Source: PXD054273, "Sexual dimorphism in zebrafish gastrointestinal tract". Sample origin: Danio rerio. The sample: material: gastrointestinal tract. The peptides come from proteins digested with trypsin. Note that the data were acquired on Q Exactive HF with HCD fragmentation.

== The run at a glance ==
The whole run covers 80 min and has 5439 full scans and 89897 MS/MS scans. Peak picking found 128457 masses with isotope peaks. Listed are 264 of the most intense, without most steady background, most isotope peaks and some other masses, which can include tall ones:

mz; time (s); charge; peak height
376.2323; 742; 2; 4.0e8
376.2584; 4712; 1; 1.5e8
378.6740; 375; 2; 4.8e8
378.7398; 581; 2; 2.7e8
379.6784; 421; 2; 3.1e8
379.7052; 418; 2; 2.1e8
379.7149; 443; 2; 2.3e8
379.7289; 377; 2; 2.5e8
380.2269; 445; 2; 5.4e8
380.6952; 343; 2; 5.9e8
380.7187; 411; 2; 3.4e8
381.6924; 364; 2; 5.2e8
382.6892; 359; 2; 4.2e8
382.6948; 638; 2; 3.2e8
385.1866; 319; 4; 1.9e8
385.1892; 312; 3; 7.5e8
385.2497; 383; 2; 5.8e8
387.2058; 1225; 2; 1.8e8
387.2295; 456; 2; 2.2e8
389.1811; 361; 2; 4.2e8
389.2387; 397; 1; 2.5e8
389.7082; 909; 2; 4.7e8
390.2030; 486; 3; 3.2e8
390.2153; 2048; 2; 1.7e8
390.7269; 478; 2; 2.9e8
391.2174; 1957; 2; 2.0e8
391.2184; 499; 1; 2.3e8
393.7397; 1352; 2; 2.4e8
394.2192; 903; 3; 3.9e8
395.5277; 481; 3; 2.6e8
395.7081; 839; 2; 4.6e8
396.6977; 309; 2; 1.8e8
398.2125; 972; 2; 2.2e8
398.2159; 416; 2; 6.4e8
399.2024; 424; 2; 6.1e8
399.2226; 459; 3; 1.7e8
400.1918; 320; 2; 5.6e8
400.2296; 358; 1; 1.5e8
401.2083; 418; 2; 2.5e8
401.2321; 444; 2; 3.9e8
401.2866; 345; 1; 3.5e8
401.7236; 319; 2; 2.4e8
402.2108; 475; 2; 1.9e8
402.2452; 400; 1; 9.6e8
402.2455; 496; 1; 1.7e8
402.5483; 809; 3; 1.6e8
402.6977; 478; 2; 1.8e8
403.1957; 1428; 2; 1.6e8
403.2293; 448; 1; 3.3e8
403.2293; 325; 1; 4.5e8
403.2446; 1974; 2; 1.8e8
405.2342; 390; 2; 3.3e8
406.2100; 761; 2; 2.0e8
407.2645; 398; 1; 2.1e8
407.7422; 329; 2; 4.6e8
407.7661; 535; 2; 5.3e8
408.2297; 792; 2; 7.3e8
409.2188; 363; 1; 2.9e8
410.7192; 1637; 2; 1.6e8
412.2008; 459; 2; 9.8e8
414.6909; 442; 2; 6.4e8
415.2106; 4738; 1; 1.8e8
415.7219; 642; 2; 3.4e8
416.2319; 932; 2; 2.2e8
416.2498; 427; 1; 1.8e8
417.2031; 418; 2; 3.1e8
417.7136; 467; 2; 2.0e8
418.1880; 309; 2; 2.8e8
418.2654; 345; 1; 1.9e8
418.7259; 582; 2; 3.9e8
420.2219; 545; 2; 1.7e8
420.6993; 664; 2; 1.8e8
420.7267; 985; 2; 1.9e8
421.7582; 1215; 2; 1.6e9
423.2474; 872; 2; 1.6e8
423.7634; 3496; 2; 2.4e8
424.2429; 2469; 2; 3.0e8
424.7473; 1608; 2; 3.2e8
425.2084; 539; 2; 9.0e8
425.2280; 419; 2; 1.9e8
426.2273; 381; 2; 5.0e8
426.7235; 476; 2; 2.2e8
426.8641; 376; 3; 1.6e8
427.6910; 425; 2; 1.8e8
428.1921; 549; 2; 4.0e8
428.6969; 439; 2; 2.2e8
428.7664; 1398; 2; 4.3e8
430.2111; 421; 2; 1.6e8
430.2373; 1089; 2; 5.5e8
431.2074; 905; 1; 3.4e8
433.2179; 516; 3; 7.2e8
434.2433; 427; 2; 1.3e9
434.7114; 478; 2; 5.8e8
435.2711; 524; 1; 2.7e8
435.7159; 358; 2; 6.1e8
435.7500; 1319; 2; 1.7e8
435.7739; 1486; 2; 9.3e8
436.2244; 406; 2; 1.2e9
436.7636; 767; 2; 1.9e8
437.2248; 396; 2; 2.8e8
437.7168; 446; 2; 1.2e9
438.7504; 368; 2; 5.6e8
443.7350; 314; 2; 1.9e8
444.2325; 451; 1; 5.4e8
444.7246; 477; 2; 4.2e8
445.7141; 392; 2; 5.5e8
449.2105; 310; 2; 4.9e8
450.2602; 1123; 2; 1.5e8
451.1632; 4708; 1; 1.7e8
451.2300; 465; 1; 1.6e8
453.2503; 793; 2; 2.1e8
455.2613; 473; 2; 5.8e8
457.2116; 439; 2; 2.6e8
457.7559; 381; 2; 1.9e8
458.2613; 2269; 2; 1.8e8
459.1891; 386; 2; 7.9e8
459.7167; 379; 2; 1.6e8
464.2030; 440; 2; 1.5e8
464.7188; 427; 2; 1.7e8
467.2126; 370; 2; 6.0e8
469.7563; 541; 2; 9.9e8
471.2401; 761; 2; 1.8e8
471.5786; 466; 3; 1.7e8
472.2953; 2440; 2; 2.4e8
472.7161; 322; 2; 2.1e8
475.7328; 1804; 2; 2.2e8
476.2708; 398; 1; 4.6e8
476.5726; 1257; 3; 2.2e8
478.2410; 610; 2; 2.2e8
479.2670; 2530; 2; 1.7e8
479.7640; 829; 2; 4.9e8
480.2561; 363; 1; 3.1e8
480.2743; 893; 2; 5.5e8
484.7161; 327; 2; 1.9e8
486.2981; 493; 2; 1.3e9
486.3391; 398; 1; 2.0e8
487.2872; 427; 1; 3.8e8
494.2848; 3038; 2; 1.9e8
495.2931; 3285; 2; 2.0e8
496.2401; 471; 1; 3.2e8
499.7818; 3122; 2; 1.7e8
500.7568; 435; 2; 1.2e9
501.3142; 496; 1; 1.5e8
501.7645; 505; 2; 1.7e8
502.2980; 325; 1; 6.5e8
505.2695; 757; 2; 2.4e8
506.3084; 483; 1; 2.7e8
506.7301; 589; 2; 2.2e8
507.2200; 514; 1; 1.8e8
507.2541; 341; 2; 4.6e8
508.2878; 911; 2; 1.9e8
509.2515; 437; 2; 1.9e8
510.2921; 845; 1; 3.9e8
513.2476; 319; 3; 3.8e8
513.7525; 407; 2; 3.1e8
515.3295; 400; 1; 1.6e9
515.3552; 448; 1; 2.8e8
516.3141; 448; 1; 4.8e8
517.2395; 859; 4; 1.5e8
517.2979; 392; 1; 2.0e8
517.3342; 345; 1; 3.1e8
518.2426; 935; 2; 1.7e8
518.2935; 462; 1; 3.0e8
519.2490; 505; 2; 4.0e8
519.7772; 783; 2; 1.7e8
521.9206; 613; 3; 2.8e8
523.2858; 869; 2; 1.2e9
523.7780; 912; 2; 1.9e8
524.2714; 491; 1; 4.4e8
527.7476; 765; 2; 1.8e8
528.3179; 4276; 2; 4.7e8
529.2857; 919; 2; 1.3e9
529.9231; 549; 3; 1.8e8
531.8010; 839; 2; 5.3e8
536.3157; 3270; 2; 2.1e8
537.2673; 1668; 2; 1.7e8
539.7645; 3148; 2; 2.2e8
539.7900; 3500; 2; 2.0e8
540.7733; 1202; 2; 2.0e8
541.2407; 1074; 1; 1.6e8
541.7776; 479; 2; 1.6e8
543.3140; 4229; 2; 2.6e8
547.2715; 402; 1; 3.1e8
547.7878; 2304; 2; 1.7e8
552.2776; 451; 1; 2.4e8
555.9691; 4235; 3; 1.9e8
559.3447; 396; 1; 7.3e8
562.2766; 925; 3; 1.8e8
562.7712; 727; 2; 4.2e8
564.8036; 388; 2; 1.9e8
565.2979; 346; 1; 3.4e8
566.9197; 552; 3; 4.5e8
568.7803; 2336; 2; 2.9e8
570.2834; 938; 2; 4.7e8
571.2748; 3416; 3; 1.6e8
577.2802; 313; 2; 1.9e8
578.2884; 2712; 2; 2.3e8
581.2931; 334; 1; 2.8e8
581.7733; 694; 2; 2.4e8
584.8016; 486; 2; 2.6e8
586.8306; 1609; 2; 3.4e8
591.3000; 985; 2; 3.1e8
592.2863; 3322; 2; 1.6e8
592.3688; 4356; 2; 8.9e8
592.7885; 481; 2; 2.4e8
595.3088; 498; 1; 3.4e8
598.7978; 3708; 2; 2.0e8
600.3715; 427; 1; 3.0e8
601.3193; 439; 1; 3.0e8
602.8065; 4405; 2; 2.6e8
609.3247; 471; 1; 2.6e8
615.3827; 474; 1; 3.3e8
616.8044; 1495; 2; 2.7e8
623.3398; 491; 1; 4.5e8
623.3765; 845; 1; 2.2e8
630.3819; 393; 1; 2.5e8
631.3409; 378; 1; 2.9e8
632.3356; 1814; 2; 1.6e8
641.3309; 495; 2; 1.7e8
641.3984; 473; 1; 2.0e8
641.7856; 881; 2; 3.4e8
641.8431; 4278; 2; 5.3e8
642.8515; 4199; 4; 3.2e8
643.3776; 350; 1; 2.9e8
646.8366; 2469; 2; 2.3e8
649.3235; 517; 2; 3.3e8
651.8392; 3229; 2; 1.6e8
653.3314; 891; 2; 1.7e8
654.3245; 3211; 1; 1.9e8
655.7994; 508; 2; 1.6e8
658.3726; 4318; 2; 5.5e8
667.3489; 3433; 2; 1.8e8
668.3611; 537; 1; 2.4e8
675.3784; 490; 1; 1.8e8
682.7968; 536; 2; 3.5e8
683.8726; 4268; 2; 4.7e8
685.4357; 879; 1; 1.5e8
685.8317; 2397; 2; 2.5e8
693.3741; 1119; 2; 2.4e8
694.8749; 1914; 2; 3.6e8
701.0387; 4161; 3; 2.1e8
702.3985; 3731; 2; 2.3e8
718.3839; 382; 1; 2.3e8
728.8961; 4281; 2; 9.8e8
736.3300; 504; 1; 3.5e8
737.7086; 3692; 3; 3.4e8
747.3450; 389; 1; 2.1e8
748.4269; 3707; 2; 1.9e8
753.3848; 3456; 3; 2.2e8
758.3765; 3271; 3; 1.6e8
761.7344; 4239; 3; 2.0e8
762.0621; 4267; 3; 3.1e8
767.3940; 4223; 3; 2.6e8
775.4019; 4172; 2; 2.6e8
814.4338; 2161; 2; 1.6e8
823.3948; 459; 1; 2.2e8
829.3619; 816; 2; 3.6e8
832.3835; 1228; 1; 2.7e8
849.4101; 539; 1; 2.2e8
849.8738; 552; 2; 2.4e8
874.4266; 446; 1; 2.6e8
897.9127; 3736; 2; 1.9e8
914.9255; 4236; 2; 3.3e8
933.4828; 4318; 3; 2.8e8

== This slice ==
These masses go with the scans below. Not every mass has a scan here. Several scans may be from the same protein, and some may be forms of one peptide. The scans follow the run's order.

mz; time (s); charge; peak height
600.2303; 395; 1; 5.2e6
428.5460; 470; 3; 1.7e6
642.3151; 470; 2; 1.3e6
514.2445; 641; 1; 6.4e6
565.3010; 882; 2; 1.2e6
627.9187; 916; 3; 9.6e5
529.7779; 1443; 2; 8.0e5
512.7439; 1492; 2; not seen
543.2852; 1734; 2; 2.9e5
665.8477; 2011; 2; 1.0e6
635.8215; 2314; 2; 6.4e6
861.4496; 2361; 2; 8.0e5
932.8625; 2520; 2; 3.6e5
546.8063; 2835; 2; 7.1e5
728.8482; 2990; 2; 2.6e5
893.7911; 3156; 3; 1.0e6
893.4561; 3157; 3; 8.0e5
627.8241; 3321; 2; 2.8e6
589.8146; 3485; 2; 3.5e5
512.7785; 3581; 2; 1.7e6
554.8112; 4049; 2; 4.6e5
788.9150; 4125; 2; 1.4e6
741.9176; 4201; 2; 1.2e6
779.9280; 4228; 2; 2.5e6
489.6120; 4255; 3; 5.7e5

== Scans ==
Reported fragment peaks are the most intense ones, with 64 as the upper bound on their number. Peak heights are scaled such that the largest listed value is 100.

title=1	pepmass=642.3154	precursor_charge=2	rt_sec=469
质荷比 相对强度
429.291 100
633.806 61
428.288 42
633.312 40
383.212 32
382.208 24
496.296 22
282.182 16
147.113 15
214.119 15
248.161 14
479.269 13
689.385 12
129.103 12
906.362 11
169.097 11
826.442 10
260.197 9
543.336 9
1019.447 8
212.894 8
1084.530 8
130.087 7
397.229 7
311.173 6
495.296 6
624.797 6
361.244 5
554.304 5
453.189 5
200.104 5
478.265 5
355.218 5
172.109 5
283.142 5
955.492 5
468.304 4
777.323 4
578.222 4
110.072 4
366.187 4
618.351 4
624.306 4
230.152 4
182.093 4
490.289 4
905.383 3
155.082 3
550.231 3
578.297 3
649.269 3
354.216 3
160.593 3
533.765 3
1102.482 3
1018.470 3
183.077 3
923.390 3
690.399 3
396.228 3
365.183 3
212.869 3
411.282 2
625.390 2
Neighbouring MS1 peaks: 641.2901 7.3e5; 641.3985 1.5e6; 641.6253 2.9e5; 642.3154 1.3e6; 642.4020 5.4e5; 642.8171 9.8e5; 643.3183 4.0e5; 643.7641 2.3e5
Possible identities: {"QAEEHAQELTK": "99%"}
From: Laminin subunit alpha-3 (lama3, A0A8M9Q7C5)
Marked peaks: 633.806 is precursor-NH3^2+; 633.312 is precursor-H2O^2+; 147.113 is y1; 248.161 is y2; 689.385 is y6; 129.103 is y1-H2O; 906.362 is b8-NH3; 826.442 is y7; 1019.447 is b9-NH3; 1084.530 is y9; 130.087 is y1-NH3; 361.244 is y3; 453.189 is b8-H2O^2+; 200.104 is b2; 172.109 is a2; 955.492 is y8; 777.323 is b7-NH3; 578.222 is b5-NH3; 110.072 is immonium H; 618.351 is y5; 230.152 is y2-H2O; 182.093 is b2-H2O; 490.289 is y4; 905.383 is b8-H2O; 533.765 is y9-H2O^2+; 1018.470 is b9-H2O; 183.077 is b2-NH3; 923.390 is b8

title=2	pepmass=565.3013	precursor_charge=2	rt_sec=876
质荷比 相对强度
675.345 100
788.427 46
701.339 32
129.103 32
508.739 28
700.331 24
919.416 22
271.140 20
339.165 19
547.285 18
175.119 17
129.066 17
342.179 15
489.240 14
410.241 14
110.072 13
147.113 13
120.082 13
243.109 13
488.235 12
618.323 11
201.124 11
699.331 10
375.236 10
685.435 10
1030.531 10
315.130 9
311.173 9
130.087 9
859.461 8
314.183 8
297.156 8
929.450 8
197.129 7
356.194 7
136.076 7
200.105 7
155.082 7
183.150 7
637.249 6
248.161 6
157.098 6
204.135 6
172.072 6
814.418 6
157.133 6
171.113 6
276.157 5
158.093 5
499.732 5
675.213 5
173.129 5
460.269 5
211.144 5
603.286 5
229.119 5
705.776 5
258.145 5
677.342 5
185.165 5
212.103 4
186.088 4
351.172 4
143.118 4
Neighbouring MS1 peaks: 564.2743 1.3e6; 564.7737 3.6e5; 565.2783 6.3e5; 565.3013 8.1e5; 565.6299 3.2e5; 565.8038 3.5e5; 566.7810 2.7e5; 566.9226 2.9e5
Possible identities: {"VGNALGAGDTVR": "99%"}
From: Multidrug and toxin extrusion protein (slc47a1, A0AB32TBQ0)
Marked peaks: 675.345 is y7; 788.427 is y8; 129.103 is a2; 271.140 is b3; 547.285 is y5; 175.119 is y1; 342.179 is b4; 243.109 is int GNA; 618.323 is y6; 375.236 is y3; 1030.531 is y11; 859.461 is y9; 314.183 is a4; 356.194 is int GNAL; 157.098 is b2; 158.093 is y1-NH3; 186.088 is int GAG

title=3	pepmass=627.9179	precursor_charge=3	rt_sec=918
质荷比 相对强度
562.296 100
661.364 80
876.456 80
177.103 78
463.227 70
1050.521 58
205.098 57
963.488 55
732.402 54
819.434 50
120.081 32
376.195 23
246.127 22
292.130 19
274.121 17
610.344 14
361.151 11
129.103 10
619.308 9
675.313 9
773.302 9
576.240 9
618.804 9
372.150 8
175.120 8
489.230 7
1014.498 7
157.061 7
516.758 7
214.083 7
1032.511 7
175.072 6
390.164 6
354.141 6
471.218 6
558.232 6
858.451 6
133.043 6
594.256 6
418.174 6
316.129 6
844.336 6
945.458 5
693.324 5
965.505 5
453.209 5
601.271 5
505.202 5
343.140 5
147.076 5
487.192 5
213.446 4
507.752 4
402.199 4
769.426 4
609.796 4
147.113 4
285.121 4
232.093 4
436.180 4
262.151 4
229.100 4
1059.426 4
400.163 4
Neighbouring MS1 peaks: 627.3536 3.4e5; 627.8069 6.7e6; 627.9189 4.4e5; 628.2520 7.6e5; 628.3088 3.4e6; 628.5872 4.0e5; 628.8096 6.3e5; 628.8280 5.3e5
Possible identities: {"C[Carbamidomethyl]LNC[Carbamidomethyl]QFNTAGDHC[Carbamidomethyl]ER": "90%"}
From: Laminin subunit alpha-3 (lama3, A0A8M9Q7C5)
Marked peaks: 120.081 is immonium F; 246.127 is a2; 274.121 is b2; 773.302 is y6; 175.120 is y1; 133.043 is a1; 844.336 is y7; 1059.426 is y9

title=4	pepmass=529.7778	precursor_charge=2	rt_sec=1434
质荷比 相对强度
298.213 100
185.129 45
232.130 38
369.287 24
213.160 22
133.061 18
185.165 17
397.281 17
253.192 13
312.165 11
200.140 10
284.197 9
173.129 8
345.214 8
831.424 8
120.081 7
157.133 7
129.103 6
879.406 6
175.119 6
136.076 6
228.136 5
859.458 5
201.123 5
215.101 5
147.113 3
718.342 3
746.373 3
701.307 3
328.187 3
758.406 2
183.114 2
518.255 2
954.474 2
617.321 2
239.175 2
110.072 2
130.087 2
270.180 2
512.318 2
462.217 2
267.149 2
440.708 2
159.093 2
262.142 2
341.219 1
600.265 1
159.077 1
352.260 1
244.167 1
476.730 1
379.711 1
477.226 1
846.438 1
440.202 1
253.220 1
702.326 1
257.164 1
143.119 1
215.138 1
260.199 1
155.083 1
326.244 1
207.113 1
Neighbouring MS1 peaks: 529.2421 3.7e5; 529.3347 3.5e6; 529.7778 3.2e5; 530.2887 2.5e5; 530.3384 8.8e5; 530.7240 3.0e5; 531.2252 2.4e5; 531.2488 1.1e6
Possible identities: {"NLIQQAEDK": "90%"}
From: Laminin subunit alpha-3 (lama3, A0A8M9Q7C5)
Marked peaks: 200.140 is a2; 831.424 is y7; 129.103 is y1-H2O; 228.136 is b2; 147.113 is y1; 718.342 is y6; 701.307 is y6-NH3; 130.087 is y1-NH3; 462.217 is y4; 262.142 is y2; 341.219 is b3

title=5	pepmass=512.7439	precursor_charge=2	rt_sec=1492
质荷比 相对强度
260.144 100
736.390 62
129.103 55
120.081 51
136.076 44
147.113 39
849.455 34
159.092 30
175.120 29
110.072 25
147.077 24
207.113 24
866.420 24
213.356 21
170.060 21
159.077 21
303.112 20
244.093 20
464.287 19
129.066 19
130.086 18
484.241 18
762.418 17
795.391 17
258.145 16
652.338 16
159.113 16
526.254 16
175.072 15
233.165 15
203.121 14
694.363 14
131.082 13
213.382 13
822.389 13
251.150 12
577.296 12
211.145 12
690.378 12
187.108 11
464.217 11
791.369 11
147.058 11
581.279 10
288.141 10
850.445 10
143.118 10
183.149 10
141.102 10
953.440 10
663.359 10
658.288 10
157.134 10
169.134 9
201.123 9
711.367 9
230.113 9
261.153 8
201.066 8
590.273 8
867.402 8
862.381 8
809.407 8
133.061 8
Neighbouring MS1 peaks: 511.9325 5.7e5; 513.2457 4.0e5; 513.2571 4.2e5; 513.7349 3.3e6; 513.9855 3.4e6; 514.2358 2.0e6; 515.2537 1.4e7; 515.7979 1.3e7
Possible identities: {"ASGDLMTMAK": "90%"}
From: Glutamate--cysteine ligase (gclc, Q6NV35)
Marked peaks: 129.103 is y1-H2O; 147.113 is y1; 866.420 is y8; 159.077 is b2; 130.086 is y1-NH3; 694.363 is y6; 131.082 is a2; 581.279 is y5; 953.440 is y9; 658.288 is b7-H2O; 201.123 is y2-NH3

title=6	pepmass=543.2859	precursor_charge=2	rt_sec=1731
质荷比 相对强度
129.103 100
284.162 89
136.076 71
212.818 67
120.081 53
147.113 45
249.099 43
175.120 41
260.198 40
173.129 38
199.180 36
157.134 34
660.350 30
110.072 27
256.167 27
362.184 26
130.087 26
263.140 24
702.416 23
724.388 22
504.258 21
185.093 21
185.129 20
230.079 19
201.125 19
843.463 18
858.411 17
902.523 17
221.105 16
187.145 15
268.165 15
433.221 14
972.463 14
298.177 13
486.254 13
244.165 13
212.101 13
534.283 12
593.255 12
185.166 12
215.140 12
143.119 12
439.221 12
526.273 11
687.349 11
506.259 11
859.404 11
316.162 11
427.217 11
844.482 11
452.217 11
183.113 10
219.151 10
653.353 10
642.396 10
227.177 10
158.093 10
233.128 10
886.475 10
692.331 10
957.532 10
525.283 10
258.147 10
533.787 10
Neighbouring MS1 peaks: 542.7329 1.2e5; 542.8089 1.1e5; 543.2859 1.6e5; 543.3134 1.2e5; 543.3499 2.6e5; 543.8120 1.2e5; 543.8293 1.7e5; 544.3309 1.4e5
Possible identities: {"[Gln->pyro-Glu]-QHLATIYEK": "98%"}
From: COP9 signalosome complex subunit 4 (cops4, Q6P0H6)
Marked peaks: 129.103 is y1-H2O; 136.076 is immonium Y; 147.113 is y1; 249.099 is b2; 110.072 is immonium H; 362.184 is b3; 130.087 is y1-NH3; 724.388 is y6; 221.105 is a2; 433.221 is b4; 534.283 is precursor-H2O^2+; 439.221 is y3; 653.353 is y5; 258.147 is y2-H2O

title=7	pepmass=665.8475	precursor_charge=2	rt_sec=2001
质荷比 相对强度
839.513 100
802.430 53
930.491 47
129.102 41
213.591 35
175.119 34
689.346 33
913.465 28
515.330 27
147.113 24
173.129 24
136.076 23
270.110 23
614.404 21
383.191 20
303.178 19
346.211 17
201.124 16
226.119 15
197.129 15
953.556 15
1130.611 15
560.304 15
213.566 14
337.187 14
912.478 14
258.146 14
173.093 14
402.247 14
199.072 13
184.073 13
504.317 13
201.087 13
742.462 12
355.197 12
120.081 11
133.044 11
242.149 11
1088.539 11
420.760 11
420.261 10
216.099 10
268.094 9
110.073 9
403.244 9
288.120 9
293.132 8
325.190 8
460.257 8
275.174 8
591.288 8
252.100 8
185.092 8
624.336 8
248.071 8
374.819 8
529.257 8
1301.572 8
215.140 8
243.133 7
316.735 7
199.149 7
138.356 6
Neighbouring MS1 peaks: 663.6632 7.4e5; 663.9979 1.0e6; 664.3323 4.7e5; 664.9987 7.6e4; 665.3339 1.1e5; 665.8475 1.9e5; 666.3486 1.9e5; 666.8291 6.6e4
Possible identities: {"EASIQLEDVAQK": "99%"}
From: Laminin subunit alpha-3 (lama3, A0A8M9Q7C5)
Marked peaks: 802.430 is y7; 930.491 is y8; 129.102 is y1-H2O; 689.346 is y6; 913.465 is y8-NH3; 147.113 is y1; 270.110 is b3-H2O; 383.191 is b4-H2O; 346.211 is y3; 1130.611 is y10; 560.304 is y5; 912.478 is y8-H2O; 258.146 is y2-NH3; 173.093 is a2; 201.087 is b2; 288.120 is b3; 275.174 is y2; 624.336 is b6-H2O; 529.257 is b5

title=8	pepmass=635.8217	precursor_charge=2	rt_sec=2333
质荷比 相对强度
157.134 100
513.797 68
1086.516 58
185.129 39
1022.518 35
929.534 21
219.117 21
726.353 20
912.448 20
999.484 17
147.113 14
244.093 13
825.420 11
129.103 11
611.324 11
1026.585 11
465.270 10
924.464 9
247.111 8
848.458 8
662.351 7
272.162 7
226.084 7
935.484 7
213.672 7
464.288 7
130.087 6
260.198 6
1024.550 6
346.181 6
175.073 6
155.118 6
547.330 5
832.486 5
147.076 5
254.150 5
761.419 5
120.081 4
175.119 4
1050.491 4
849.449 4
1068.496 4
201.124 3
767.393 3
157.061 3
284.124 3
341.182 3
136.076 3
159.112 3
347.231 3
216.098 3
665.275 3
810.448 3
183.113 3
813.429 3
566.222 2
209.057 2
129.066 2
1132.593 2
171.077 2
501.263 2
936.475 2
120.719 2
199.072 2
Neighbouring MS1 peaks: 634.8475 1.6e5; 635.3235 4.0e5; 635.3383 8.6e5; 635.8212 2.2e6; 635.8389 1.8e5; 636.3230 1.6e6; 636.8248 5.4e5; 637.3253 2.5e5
Possible identities: {"AISSSVDM[Oxidation]GFIK": "99%"}
From: Plasmolipin (pllp, A3KQ86)
Marked peaks: 157.134 is a2; 1086.516 is y10; 185.129 is b2; 1022.518 is y10-CH4SO; 726.353 is y6; 912.448 is y8; 999.484 is y9; 147.113 is y1; 825.420 is y7; 129.103 is y1-H2O; 611.324 is y5; 848.458 is y8-CH4SO; 662.351 is y6-CH4SO; 272.162 is b3; 935.484 is y9-CH4SO; 464.288 is y4; 130.087 is y1-NH3; 260.198 is y2; 175.073 is int SS; 147.076 is int SS-CO; 254.150 is b3-H2O; 761.419 is y7-CH4SO; 120.081 is immonium F; 1068.496 is y10-H2O; 201.124 is int IS; 157.061 is int SS-H2O; 341.182 is b4-H2O; 183.113 is int IS-H2O

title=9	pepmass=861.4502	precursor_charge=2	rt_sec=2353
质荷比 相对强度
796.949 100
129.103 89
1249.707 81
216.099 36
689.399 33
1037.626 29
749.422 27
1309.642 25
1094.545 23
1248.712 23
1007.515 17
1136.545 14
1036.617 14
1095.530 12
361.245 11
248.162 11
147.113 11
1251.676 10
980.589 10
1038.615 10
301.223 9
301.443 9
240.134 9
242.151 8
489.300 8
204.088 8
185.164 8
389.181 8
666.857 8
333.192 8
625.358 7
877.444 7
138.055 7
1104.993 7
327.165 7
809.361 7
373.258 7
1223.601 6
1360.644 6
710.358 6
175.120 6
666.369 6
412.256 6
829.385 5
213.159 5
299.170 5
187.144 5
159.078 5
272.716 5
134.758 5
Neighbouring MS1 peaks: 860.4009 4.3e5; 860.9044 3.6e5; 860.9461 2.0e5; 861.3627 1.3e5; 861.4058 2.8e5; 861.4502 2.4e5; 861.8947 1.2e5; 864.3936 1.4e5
Possible identities: {"LGLQSQSGSNPYQITK as its M+1 isotope": "99%"}
From: Uncharacterized protein LOC641564 precursor (zgc:123295, A0A8M1N826)
Marked peaks: 129.103 is y1-H2O; 749.422 is y6; 1309.642 is y12; 1094.545 is y10; 1007.515 is y9; 361.245 is y3; 248.162 is y2; 147.113 is y1; 489.300 is y4; 1360.644 is b13; 710.358 is y13-H2O^2+; 412.256 is b4

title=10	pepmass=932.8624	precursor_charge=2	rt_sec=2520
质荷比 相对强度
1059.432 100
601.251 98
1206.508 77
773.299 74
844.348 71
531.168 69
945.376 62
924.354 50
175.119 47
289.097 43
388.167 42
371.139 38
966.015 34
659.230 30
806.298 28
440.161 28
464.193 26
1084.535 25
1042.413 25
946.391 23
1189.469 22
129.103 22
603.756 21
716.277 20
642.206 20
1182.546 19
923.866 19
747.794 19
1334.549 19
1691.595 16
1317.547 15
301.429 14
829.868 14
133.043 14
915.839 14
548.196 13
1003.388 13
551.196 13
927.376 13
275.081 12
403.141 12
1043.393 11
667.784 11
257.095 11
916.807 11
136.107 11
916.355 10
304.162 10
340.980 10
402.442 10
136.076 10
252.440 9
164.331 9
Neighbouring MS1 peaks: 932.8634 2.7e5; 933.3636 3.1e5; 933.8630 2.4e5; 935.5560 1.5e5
Compared with scan 3, this peptide measures about 17.02 Da lighter. Recurring here: that scan's y1, y6, y7 and y9. Moved by the same mass: that scan's b2 to 257.095.
Possible identities: {"C[Pyro-carbamidomethyl]LNC[Carbamidomethyl]QFNTAGDHC[Carbamidomethyl]ER": "75%"}
From: Laminin subunit alpha-3 (lama3, A0A8M9Q7C5), if the peptide is right
Marked peaks: 1059.432 is y9; 601.251 is y4; 1206.508 is y10; 773.299 is y6; 844.348 is y7; 531.168 is b4; 945.376 is y8; 924.354 is precursor-NH3^2+; 175.119 is y1; 289.097 is int C[Carbamidomethyl]Q; 388.167 is int LNC[Carbamidomethyl]; 371.139 is b3; 659.230 is b5; 806.298 is b6; 464.193 is y3; 1042.413 is y9-NH3; 1189.469 is y10-NH3; 603.756 is y10^2+; 716.277 is y5; 642.206 is b5-NH3; 923.866 is precursor-H2O^2+; 747.794 is y12^2+; 1334.549 is y11; 1317.547 is y11-NH3; 133.043 is immonium C(cam); 1003.388 is b8-H2O; 927.376 is y8-H2O; 275.081 is int NC[Carbamidomethyl]; 403.141 is int NC[Carbamidomethyl]Q; 667.784 is y11^2+; 257.095 is b2; 304.162 is y2

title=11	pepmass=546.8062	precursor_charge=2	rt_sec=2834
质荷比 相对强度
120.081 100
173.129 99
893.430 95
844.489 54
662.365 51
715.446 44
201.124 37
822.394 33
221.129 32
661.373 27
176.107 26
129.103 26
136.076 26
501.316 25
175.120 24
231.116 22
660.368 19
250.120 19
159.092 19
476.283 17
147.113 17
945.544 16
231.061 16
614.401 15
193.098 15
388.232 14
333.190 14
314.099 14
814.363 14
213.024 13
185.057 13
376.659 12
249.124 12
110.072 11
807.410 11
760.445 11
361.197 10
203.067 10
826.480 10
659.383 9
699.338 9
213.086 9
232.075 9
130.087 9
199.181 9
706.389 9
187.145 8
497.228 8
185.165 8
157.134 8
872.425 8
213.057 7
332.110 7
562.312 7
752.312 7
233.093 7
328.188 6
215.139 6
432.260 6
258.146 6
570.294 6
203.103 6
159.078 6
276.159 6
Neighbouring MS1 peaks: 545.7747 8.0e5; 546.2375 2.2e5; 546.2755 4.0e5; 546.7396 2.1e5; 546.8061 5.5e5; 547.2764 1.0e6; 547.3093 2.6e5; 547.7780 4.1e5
Possible identities: {"FTETLINVR": "99%"}
From: Protein-serine/threonine kinase (pdk4, B3DIT9)
Marked peaks: 120.081 is immonium F; 844.489 is y7; 715.446 is y6; 221.129 is a2; 501.316 is y4; 175.120 is y1; 231.116 is b2-H2O; 945.544 is y8; 614.401 is y5; 388.232 is y3; 249.124 is b2; 826.480 is y7-H2O

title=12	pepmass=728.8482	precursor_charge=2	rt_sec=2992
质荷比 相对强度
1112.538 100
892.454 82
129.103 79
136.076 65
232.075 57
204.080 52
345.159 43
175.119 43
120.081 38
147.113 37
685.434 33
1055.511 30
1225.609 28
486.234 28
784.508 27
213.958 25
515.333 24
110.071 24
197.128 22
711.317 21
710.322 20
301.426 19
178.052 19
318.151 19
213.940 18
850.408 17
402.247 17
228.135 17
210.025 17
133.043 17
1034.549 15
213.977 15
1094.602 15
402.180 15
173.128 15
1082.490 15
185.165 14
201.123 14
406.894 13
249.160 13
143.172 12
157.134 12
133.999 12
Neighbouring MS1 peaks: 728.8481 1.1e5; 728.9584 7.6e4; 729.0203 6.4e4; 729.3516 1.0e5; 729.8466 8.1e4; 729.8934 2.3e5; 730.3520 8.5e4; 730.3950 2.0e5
Possible identities: {"C[Carbamidomethyl]ALGYYGSPLAER": "99%"}
From: Laminin subunit alpha-3 (lama3, A0A8M9Q7C5)
Marked peaks: 1112.538 is y10; 892.454 is y8; 136.076 is immonium Y; 232.075 is b2; 204.080 is a2; 345.159 is b3; 175.119 is y1; 1055.511 is y9; 133.043 is a1; 402.180 is b4; 1082.490 is b10

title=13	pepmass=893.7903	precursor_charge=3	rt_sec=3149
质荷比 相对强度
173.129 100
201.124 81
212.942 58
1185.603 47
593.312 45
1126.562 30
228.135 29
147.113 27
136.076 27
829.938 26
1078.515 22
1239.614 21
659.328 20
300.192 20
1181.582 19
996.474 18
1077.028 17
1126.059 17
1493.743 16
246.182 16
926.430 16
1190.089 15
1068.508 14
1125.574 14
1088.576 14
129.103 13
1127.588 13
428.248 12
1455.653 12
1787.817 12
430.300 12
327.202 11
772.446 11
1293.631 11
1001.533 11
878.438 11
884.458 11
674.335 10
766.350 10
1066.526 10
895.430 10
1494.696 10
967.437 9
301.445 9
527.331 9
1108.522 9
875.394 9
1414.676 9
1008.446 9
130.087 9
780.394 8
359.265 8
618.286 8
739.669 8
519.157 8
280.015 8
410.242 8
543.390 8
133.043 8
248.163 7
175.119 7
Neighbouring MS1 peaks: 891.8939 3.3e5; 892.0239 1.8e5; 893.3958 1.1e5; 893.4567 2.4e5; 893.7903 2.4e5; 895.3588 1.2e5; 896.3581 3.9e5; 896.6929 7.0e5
Possible identities: {"TVVQVINHPNYNNPSNDNDIALVK as its M+1 isotope": "99%"}
From: Uncharacterized protein LOC641564 precursor (zgc:123295, A0A8M1N826)
Marked peaks: 173.129 is a2; 201.124 is b2; 1185.603 is y11; 593.312 is y11^2+; 1126.562 is y20^2+ iso1; 228.135 is int VQ; 147.113 is y1; 136.076 is immonium Y; 1239.614 is y22^2+; 300.192 is b3; 1181.582 is y21-NH3^2+; 1126.059 is y20^2+; 1493.743 is b13; 246.182 is y2; 1190.089 is y21^2+; 1068.508 is b19^2+; 1088.576 is y10; 129.103 is y1-H2O; 428.248 is b4; 430.300 is y4; 327.202 is int VVQ; 772.446 is y7; 1001.533 is y9; 130.087 is y1-NH3; 359.265 is y3; 410.242 is b4-H2O; 543.390 is y5

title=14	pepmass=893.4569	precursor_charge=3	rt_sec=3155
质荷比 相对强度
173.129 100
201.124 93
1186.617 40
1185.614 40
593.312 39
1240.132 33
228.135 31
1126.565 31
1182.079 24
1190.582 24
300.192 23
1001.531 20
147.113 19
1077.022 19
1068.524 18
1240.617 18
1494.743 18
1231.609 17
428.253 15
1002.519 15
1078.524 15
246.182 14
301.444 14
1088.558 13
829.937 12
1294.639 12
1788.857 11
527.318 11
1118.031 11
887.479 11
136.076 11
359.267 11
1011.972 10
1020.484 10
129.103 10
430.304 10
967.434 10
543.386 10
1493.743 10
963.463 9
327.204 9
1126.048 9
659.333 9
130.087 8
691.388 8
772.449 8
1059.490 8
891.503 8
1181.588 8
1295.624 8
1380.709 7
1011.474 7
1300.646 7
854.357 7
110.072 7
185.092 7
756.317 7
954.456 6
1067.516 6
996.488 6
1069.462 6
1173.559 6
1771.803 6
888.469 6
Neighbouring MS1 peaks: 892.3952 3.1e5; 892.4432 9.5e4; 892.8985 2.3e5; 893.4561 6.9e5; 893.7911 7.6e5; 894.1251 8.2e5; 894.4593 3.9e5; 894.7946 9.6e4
Possible identities: {"TVVQVINHPNYNNPSNDNDIALVK": "99%"}
From: Uncharacterized protein LOC641564 precursor (zgc:123295, A0A8M1N826)
Marked peaks: 173.129 is a2; 201.124 is b2; 1186.617 is y11 iso1; 1185.614 is y11; 593.312 is y11^2+; 228.135 is int VQ; 300.192 is b3; 1001.531 is y9; 147.113 is y1; 428.253 is b4; 246.182 is y2; 1088.558 is y10; 527.318 is b5; 887.479 is y8; 136.076 is immonium Y; 359.267 is y3; 1011.972 is y18-NH3^2+ iso1; 129.103 is y1-H2O; 430.304 is y4; 543.386 is y5; 1493.743 is b13; 327.204 is int VVQ; 1126.048 is y20^2+; 130.087 is y1-NH3; 772.449 is y7; 1059.490 is b19-H2O^2+; 891.503 is b8; 1181.588 is y21-NH3^2+; 1011.474 is y18-NH3^2+; 110.072 is immonium H; 185.092 is int PS; 954.456 is y17-NH3^2+; 1067.516 is y19-H2O^2+

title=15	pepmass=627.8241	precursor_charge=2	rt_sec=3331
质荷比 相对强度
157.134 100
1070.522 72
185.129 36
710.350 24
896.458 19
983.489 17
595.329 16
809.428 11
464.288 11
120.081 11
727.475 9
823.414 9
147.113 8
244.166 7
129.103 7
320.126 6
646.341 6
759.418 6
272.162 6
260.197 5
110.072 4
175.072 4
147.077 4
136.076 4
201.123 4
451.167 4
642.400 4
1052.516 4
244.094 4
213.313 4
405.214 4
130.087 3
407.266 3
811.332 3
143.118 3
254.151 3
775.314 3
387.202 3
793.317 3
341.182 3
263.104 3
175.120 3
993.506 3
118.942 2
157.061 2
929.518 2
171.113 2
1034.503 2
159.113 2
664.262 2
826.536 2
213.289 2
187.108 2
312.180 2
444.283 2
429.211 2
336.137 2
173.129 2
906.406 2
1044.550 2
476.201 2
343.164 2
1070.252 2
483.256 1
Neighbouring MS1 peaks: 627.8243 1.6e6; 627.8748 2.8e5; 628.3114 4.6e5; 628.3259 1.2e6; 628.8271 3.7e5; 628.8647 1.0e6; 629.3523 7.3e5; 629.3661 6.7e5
Relative to scan 8, this peptide measures about 16.00 Da lighter. The peaks in common include that scan's b2, b3, y1, y2 and y4. Moved by the same mass: that scan's y5 to 595.329, y6 to 710.350, y7 to 809.428, y8 to 896.458, y9 to 983.489.
Possible identities: {"AISSSVDMGFIK": "99%"}
From: Plasmolipin (pllp, A3KQ86)
Marked peaks: 157.134 is a2; 1070.522 is y10; 185.129 is b2; 710.350 is y6; 896.458 is y8; 983.489 is y9; 595.329 is y5; 809.428 is y7; 464.288 is y4; 120.081 is immonium F; 147.113 is y1; 244.166 is a3; 129.103 is y1-H2O; 272.162 is b3; 260.197 is y2; 175.072 is int SS; 147.077 is int SS-CO; 201.123 is int IS; 451.167 is int DMGF; 1052.516 is y10-H2O; 405.214 is y7^2+; 130.087 is y1-NH3; 407.266 is y3; 254.151 is b3-H2O; 341.182 is b4-H2O; 157.061 is int SS-H2O; 159.113 is int SV-CO; 187.108 is int SV; 336.137 is int MGF; 173.129 is int IS-CO

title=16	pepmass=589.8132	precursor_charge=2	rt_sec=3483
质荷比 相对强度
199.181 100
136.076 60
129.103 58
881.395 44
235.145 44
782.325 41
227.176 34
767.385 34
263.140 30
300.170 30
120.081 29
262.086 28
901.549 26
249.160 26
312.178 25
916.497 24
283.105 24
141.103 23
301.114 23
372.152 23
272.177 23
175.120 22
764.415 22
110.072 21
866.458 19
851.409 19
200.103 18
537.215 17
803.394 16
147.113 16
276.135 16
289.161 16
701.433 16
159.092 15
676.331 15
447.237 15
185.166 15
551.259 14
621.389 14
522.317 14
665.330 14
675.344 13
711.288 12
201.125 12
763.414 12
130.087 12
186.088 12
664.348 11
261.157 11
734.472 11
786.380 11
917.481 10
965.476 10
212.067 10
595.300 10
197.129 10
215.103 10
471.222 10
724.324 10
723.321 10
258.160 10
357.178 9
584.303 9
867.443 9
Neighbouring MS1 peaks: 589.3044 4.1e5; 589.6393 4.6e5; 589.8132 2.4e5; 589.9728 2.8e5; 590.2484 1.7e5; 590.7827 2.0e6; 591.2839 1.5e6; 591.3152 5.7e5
Possible identities: {"VYIQDIWNK": "99%"}
From: Transient receptor potential melastatin 4a (trpm4a, S5TRY1)
Marked peaks: 136.076 is immonium Y; 129.103 is y1-H2O; 235.145 is a2; 263.140 is b2; 916.497 is y7; 147.113 is y1; 159.092 is immonium W; 447.237 is y3; 675.344 is y5; 130.087 is y1-NH3; 261.157 is y2; 786.380 is y6-NH3; 357.178 is int IQD

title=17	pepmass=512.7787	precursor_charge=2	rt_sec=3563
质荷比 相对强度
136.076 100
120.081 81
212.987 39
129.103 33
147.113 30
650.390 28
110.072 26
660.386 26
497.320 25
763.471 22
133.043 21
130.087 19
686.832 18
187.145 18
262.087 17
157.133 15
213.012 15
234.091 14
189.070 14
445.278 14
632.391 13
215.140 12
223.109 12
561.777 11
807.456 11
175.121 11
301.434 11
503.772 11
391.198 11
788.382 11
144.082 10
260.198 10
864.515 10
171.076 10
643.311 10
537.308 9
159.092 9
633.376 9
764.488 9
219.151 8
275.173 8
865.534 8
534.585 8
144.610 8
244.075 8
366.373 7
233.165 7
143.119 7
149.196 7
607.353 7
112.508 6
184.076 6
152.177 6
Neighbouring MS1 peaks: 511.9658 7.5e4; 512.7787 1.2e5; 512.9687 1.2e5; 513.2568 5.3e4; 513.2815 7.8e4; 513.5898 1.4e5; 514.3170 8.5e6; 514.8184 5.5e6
Possible identities: {"C[Carbamidomethyl]TILNYLK": "99%"}
From: Glutamate--cysteine ligase (gclc, Q6NV35)
Marked peaks: 136.076 is immonium Y; 129.103 is y1-H2O; 147.113 is y1; 650.390 is y5; 763.471 is y6; 133.043 is a1; 130.087 is y1-NH3; 262.087 is b2; 234.091 is a2; 503.772 is precursor-H2O^2+; 391.198 is int LNY; 260.198 is y2; 864.515 is y7; 537.308 is y4; 244.075 is b2-H2O

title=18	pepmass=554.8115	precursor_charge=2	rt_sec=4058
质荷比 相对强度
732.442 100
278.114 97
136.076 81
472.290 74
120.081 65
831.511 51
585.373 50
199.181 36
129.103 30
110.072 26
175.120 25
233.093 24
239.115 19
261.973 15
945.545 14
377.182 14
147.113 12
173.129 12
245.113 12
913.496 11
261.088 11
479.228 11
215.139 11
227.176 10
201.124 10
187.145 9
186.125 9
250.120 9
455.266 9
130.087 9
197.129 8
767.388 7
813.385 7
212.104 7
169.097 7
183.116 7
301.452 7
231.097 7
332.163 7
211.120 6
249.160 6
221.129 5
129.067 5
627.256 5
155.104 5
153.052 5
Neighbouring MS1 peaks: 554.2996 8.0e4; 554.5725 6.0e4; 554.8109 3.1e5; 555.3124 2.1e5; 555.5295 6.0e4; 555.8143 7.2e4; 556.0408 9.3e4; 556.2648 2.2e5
Possible identities: {"YNVFLPSLR": "99%"}
From: Laminin subunit alpha-3 (lama3, A0A8M9Q7C5)
Marked peaks: 732.442 is y6; 278.114 is b2; 136.076 is immonium Y; 472.290 is y4; 120.081 is immonium F; 831.511 is y7; 585.373 is y5; 175.120 is y1; 377.182 is b3; 173.129 is int SL-CO; 261.088 is b2-NH3; 201.124 is int SL; 250.120 is a2; 455.266 is y4-NH3

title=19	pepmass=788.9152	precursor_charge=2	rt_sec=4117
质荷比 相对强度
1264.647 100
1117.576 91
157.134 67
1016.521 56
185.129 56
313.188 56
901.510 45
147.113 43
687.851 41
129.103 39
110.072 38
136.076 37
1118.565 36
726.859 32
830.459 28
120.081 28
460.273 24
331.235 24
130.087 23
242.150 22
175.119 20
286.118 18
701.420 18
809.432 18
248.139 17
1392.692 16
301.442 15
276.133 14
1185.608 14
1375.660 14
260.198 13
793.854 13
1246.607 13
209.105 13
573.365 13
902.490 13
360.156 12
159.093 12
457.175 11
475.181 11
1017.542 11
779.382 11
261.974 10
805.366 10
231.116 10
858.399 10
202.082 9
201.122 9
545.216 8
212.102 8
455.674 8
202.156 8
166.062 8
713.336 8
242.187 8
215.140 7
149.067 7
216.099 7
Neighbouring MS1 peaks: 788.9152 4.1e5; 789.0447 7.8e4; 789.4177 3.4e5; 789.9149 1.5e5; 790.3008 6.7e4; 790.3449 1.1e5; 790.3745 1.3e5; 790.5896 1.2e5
Possible identities: {"ALQFTDAEQLEALK": "99%"}
From: COP9 signalosome complex subunit 4 (cops4, Q6P0H6)
Marked peaks: 1264.647 is y11; 1117.576 is y10; 157.134 is a2; 1016.521 is y9; 185.129 is b2; 313.188 is b3; 901.510 is y8; 147.113 is y1; 687.851 is y12-H2O^2+; 129.103 is y1-H2O; 830.459 is y7; 120.081 is immonium F; 460.273 is y4; 331.235 is y3; 130.087 is y1-NH3; 242.150 is int LQ; 701.420 is y6; 248.139 is int QF-CO; 1392.692 is y12; 276.133 is int QF; 260.198 is y2; 1246.607 is b11; 573.365 is y5; 858.399 is b8-H2O; 242.187 is y2-H2O

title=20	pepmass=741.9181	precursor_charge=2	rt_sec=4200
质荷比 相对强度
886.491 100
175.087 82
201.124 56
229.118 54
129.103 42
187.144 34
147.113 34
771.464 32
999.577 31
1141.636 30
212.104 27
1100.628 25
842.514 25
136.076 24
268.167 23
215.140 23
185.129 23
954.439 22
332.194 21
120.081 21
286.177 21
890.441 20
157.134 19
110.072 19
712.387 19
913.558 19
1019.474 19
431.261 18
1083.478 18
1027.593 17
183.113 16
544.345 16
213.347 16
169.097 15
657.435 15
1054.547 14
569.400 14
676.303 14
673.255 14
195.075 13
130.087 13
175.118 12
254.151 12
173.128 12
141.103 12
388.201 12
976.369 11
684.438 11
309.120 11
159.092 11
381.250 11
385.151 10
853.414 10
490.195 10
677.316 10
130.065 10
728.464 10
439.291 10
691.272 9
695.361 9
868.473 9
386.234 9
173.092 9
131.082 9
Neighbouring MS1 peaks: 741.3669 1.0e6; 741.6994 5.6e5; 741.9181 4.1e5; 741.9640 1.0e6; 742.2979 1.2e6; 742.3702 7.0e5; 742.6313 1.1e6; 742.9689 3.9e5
Possible identities: {"DLINNANALLVNAK": "99%"}
From: Laminin subunit alpha-3 (lama3, A0A8M9Q7C5)
Marked peaks: 201.124 is a2; 229.118 is b2; 129.103 is y1-H2O; 147.113 is y1; 1141.636 is y11; 842.514 is y8; 332.194 is y3; 913.558 is y9; 431.261 is y4; 1027.593 is y10; 544.345 is y5; 657.435 is y6; 130.087 is y1-NH3; 728.464 is y7

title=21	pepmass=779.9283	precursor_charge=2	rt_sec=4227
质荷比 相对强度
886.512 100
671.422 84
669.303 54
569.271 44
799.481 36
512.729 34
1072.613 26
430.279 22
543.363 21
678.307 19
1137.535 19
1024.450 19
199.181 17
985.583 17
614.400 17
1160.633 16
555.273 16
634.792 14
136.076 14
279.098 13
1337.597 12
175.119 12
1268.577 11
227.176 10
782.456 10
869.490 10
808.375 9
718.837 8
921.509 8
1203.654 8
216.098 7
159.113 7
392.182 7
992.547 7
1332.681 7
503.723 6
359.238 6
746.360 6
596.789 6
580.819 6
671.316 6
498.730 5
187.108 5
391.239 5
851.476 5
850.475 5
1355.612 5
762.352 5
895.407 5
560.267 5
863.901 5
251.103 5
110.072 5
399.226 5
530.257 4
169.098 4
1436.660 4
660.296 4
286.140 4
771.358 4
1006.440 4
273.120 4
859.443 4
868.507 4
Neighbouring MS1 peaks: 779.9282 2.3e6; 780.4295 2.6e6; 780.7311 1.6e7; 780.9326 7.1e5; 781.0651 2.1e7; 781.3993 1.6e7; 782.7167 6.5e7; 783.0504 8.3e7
Possible identities: {"ILGDPAAAAYQELVK": "90%"}
From: Protein timeless homolog (timeless, E7FGL0)
Marked peaks: 199.181 is a2; 1160.633 is y11; 136.076 is immonium Y; 227.176 is b2; 921.509 is y8; 992.547 is y9; 1332.681 is y13; 580.819 is y11^2+; 851.476 is y7 iso1; 850.475 is y7; 399.226 is b4
Probable co-eluting peptide: YDLAAHHSELMSVSQGAIAALR, 3+, precursor 780.73. Ions: 175.119 is y1; 279.098 is b2; 359.238 is y3; 392.182 is b3; 430.279 is y4; 543.363 is y5; 614.400 is y6; 671.316 is b6; 671.422 is y7; 799.481 is y8; 808.375 is b7; 886.512 is y9; 895.407 is b8; 985.583 is y10; 1024.450 is b9; 1072.613 is y11; 1137.535 is b10; 1203.654 is y12; 1268.577 is b11; 1355.612 is b12

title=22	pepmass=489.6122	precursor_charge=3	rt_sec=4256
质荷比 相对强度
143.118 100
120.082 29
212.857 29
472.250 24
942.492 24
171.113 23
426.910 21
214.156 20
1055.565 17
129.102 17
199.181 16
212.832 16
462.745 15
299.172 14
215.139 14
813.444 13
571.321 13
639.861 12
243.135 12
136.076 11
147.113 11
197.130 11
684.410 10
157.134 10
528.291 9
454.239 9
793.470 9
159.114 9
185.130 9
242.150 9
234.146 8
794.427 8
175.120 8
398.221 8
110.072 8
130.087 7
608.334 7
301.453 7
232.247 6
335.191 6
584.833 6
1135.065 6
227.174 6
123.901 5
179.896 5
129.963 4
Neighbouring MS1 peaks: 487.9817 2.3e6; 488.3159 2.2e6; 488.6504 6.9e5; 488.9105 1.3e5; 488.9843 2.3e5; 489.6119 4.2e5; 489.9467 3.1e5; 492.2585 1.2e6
Possible identities: {"GIQLLEELVHTSK": "99%"}
From: Mitochondrial fission 1 protein (fis1, A0A2R8Q8G0)
Marked peaks: 143.118 is a2; 472.250 is y4; 942.492 is y8; 171.113 is b2; 214.156 is int IQ-CO; 1055.565 is y9; 129.102 is y1-H2O; 199.181 is int LL-CO; 462.745 is y8-H2O^2+; 299.172 is b3; 215.139 is int LE-CO; 813.444 is y7; 571.321 is y5; 639.861 is y11-H2O^2+; 243.135 is int LE; 147.113 is y1; 684.410 is y6; 528.291 is y9^2+; 454.239 is y4-H2O; 242.150 is int IQ; 234.146 is y2; 398.221 is y7-H2O^2+; 110.072 is immonium H; 130.087 is y1-NH3; 608.334 is b11-H2O^2+; 335.191 is y3; 584.833 is y10^2+; 227.174 is int LL

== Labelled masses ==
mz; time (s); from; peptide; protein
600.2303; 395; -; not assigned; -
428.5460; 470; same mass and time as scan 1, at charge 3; QAEEHAQELTK; lama3
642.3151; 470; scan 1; QAEEHAQELTK; lama3
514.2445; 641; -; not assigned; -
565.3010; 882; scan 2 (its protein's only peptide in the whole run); VGNALGAGDTVR; slc47a1 (rests on one peptide)
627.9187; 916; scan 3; C[Carbamidomethyl]LNC[Carbamidomethyl]QFNTAGDHC[Carbamidomethyl]ER; lama3
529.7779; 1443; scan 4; NLIQQAEDK; lama3
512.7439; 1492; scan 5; ASGDLMTMAK; gclc
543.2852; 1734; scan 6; [Gln->pyro-Glu]-QHLATIYEK; cops4
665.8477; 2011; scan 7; EASIQLEDVAQK; lama3
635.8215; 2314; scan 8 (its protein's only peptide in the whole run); AISSSVDM[Oxidation]GFIK; pllp (rests on one peptide)
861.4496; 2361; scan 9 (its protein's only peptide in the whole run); LGLQSQSGSNPYQITK as its M+1 isotope; Uncharacterized protein LOC641564 precursor (A0A8M1N826) (rests on one peptide)
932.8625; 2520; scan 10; C[Pyro-carbamidomethyl]LNC[Carbamidomethyl]QFNTAGDHC[Carbamidomethyl]ER (uncertain); lama3, if the peptide is right
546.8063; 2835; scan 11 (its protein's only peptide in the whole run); FTETLINVR; pdk4 (rests on one peptide)
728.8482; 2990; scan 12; C[Carbamidomethyl]ALGYYGSPLAER; lama3
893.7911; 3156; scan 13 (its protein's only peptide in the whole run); TVVQVINHPNYNNPSNDNDIALVK as its M+1 isotope; Uncharacterized protein LOC641564 precursor (A0A8M1N826) (rests on one peptide)
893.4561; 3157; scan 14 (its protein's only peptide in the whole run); TVVQVINHPNYNNPSNDNDIALVK; Uncharacterized protein LOC641564 precursor (A0A8M1N826) (rests on one peptide)
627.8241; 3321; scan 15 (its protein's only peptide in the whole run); AISSSVDMGFIK; pllp (rests on one peptide)
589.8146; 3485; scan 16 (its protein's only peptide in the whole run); VYIQDIWNK; trpm4a (rests on one peptide)
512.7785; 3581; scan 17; C[Carbamidomethyl]TILNYLK; gclc
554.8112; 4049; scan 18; YNVFLPSLR; lama3
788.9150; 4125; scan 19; ALQFTDAEQLEALK; cops4
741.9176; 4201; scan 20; DLINNANALLVNAK; lama3
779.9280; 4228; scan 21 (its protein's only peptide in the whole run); ILGDPAAAAYQELVK; timeless (rests on one peptide)
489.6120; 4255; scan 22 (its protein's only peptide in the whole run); GIQLLEELVHTSK; fis1 (rests on one peptide)

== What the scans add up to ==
- Scans 1, 3, 4, 7, 12, 18 and 20: 7 peptides of Laminin subunit alpha-3 (lama3, A0A8M9Q7C5). These scans cover residues 112-126, 181-193, 545-555, 622-647, 653-661 and 1132-1140 of its 1711 residues. Scan 10 may belong here too.
- Scans 5 and 17: 2 peptides of Glutamate--cysteine ligase (gclc, Q6NV35). These scans cover residues 557-564 and 570-579 of its 631 residues.
- Scans 6 and 19: 2 peptides of COP9 signalosome complex subunit 4 (cops4, Q6P0H6). These scans cover residues 33-46 and 108-116 of its 406 residues.
- Scans 9, 13 and 14: 2 peptides of Uncharacterized protein LOC641564 precursor (zgc:123295, A0A8M1N826). These scans cover residues 91-130 of its 310 residues.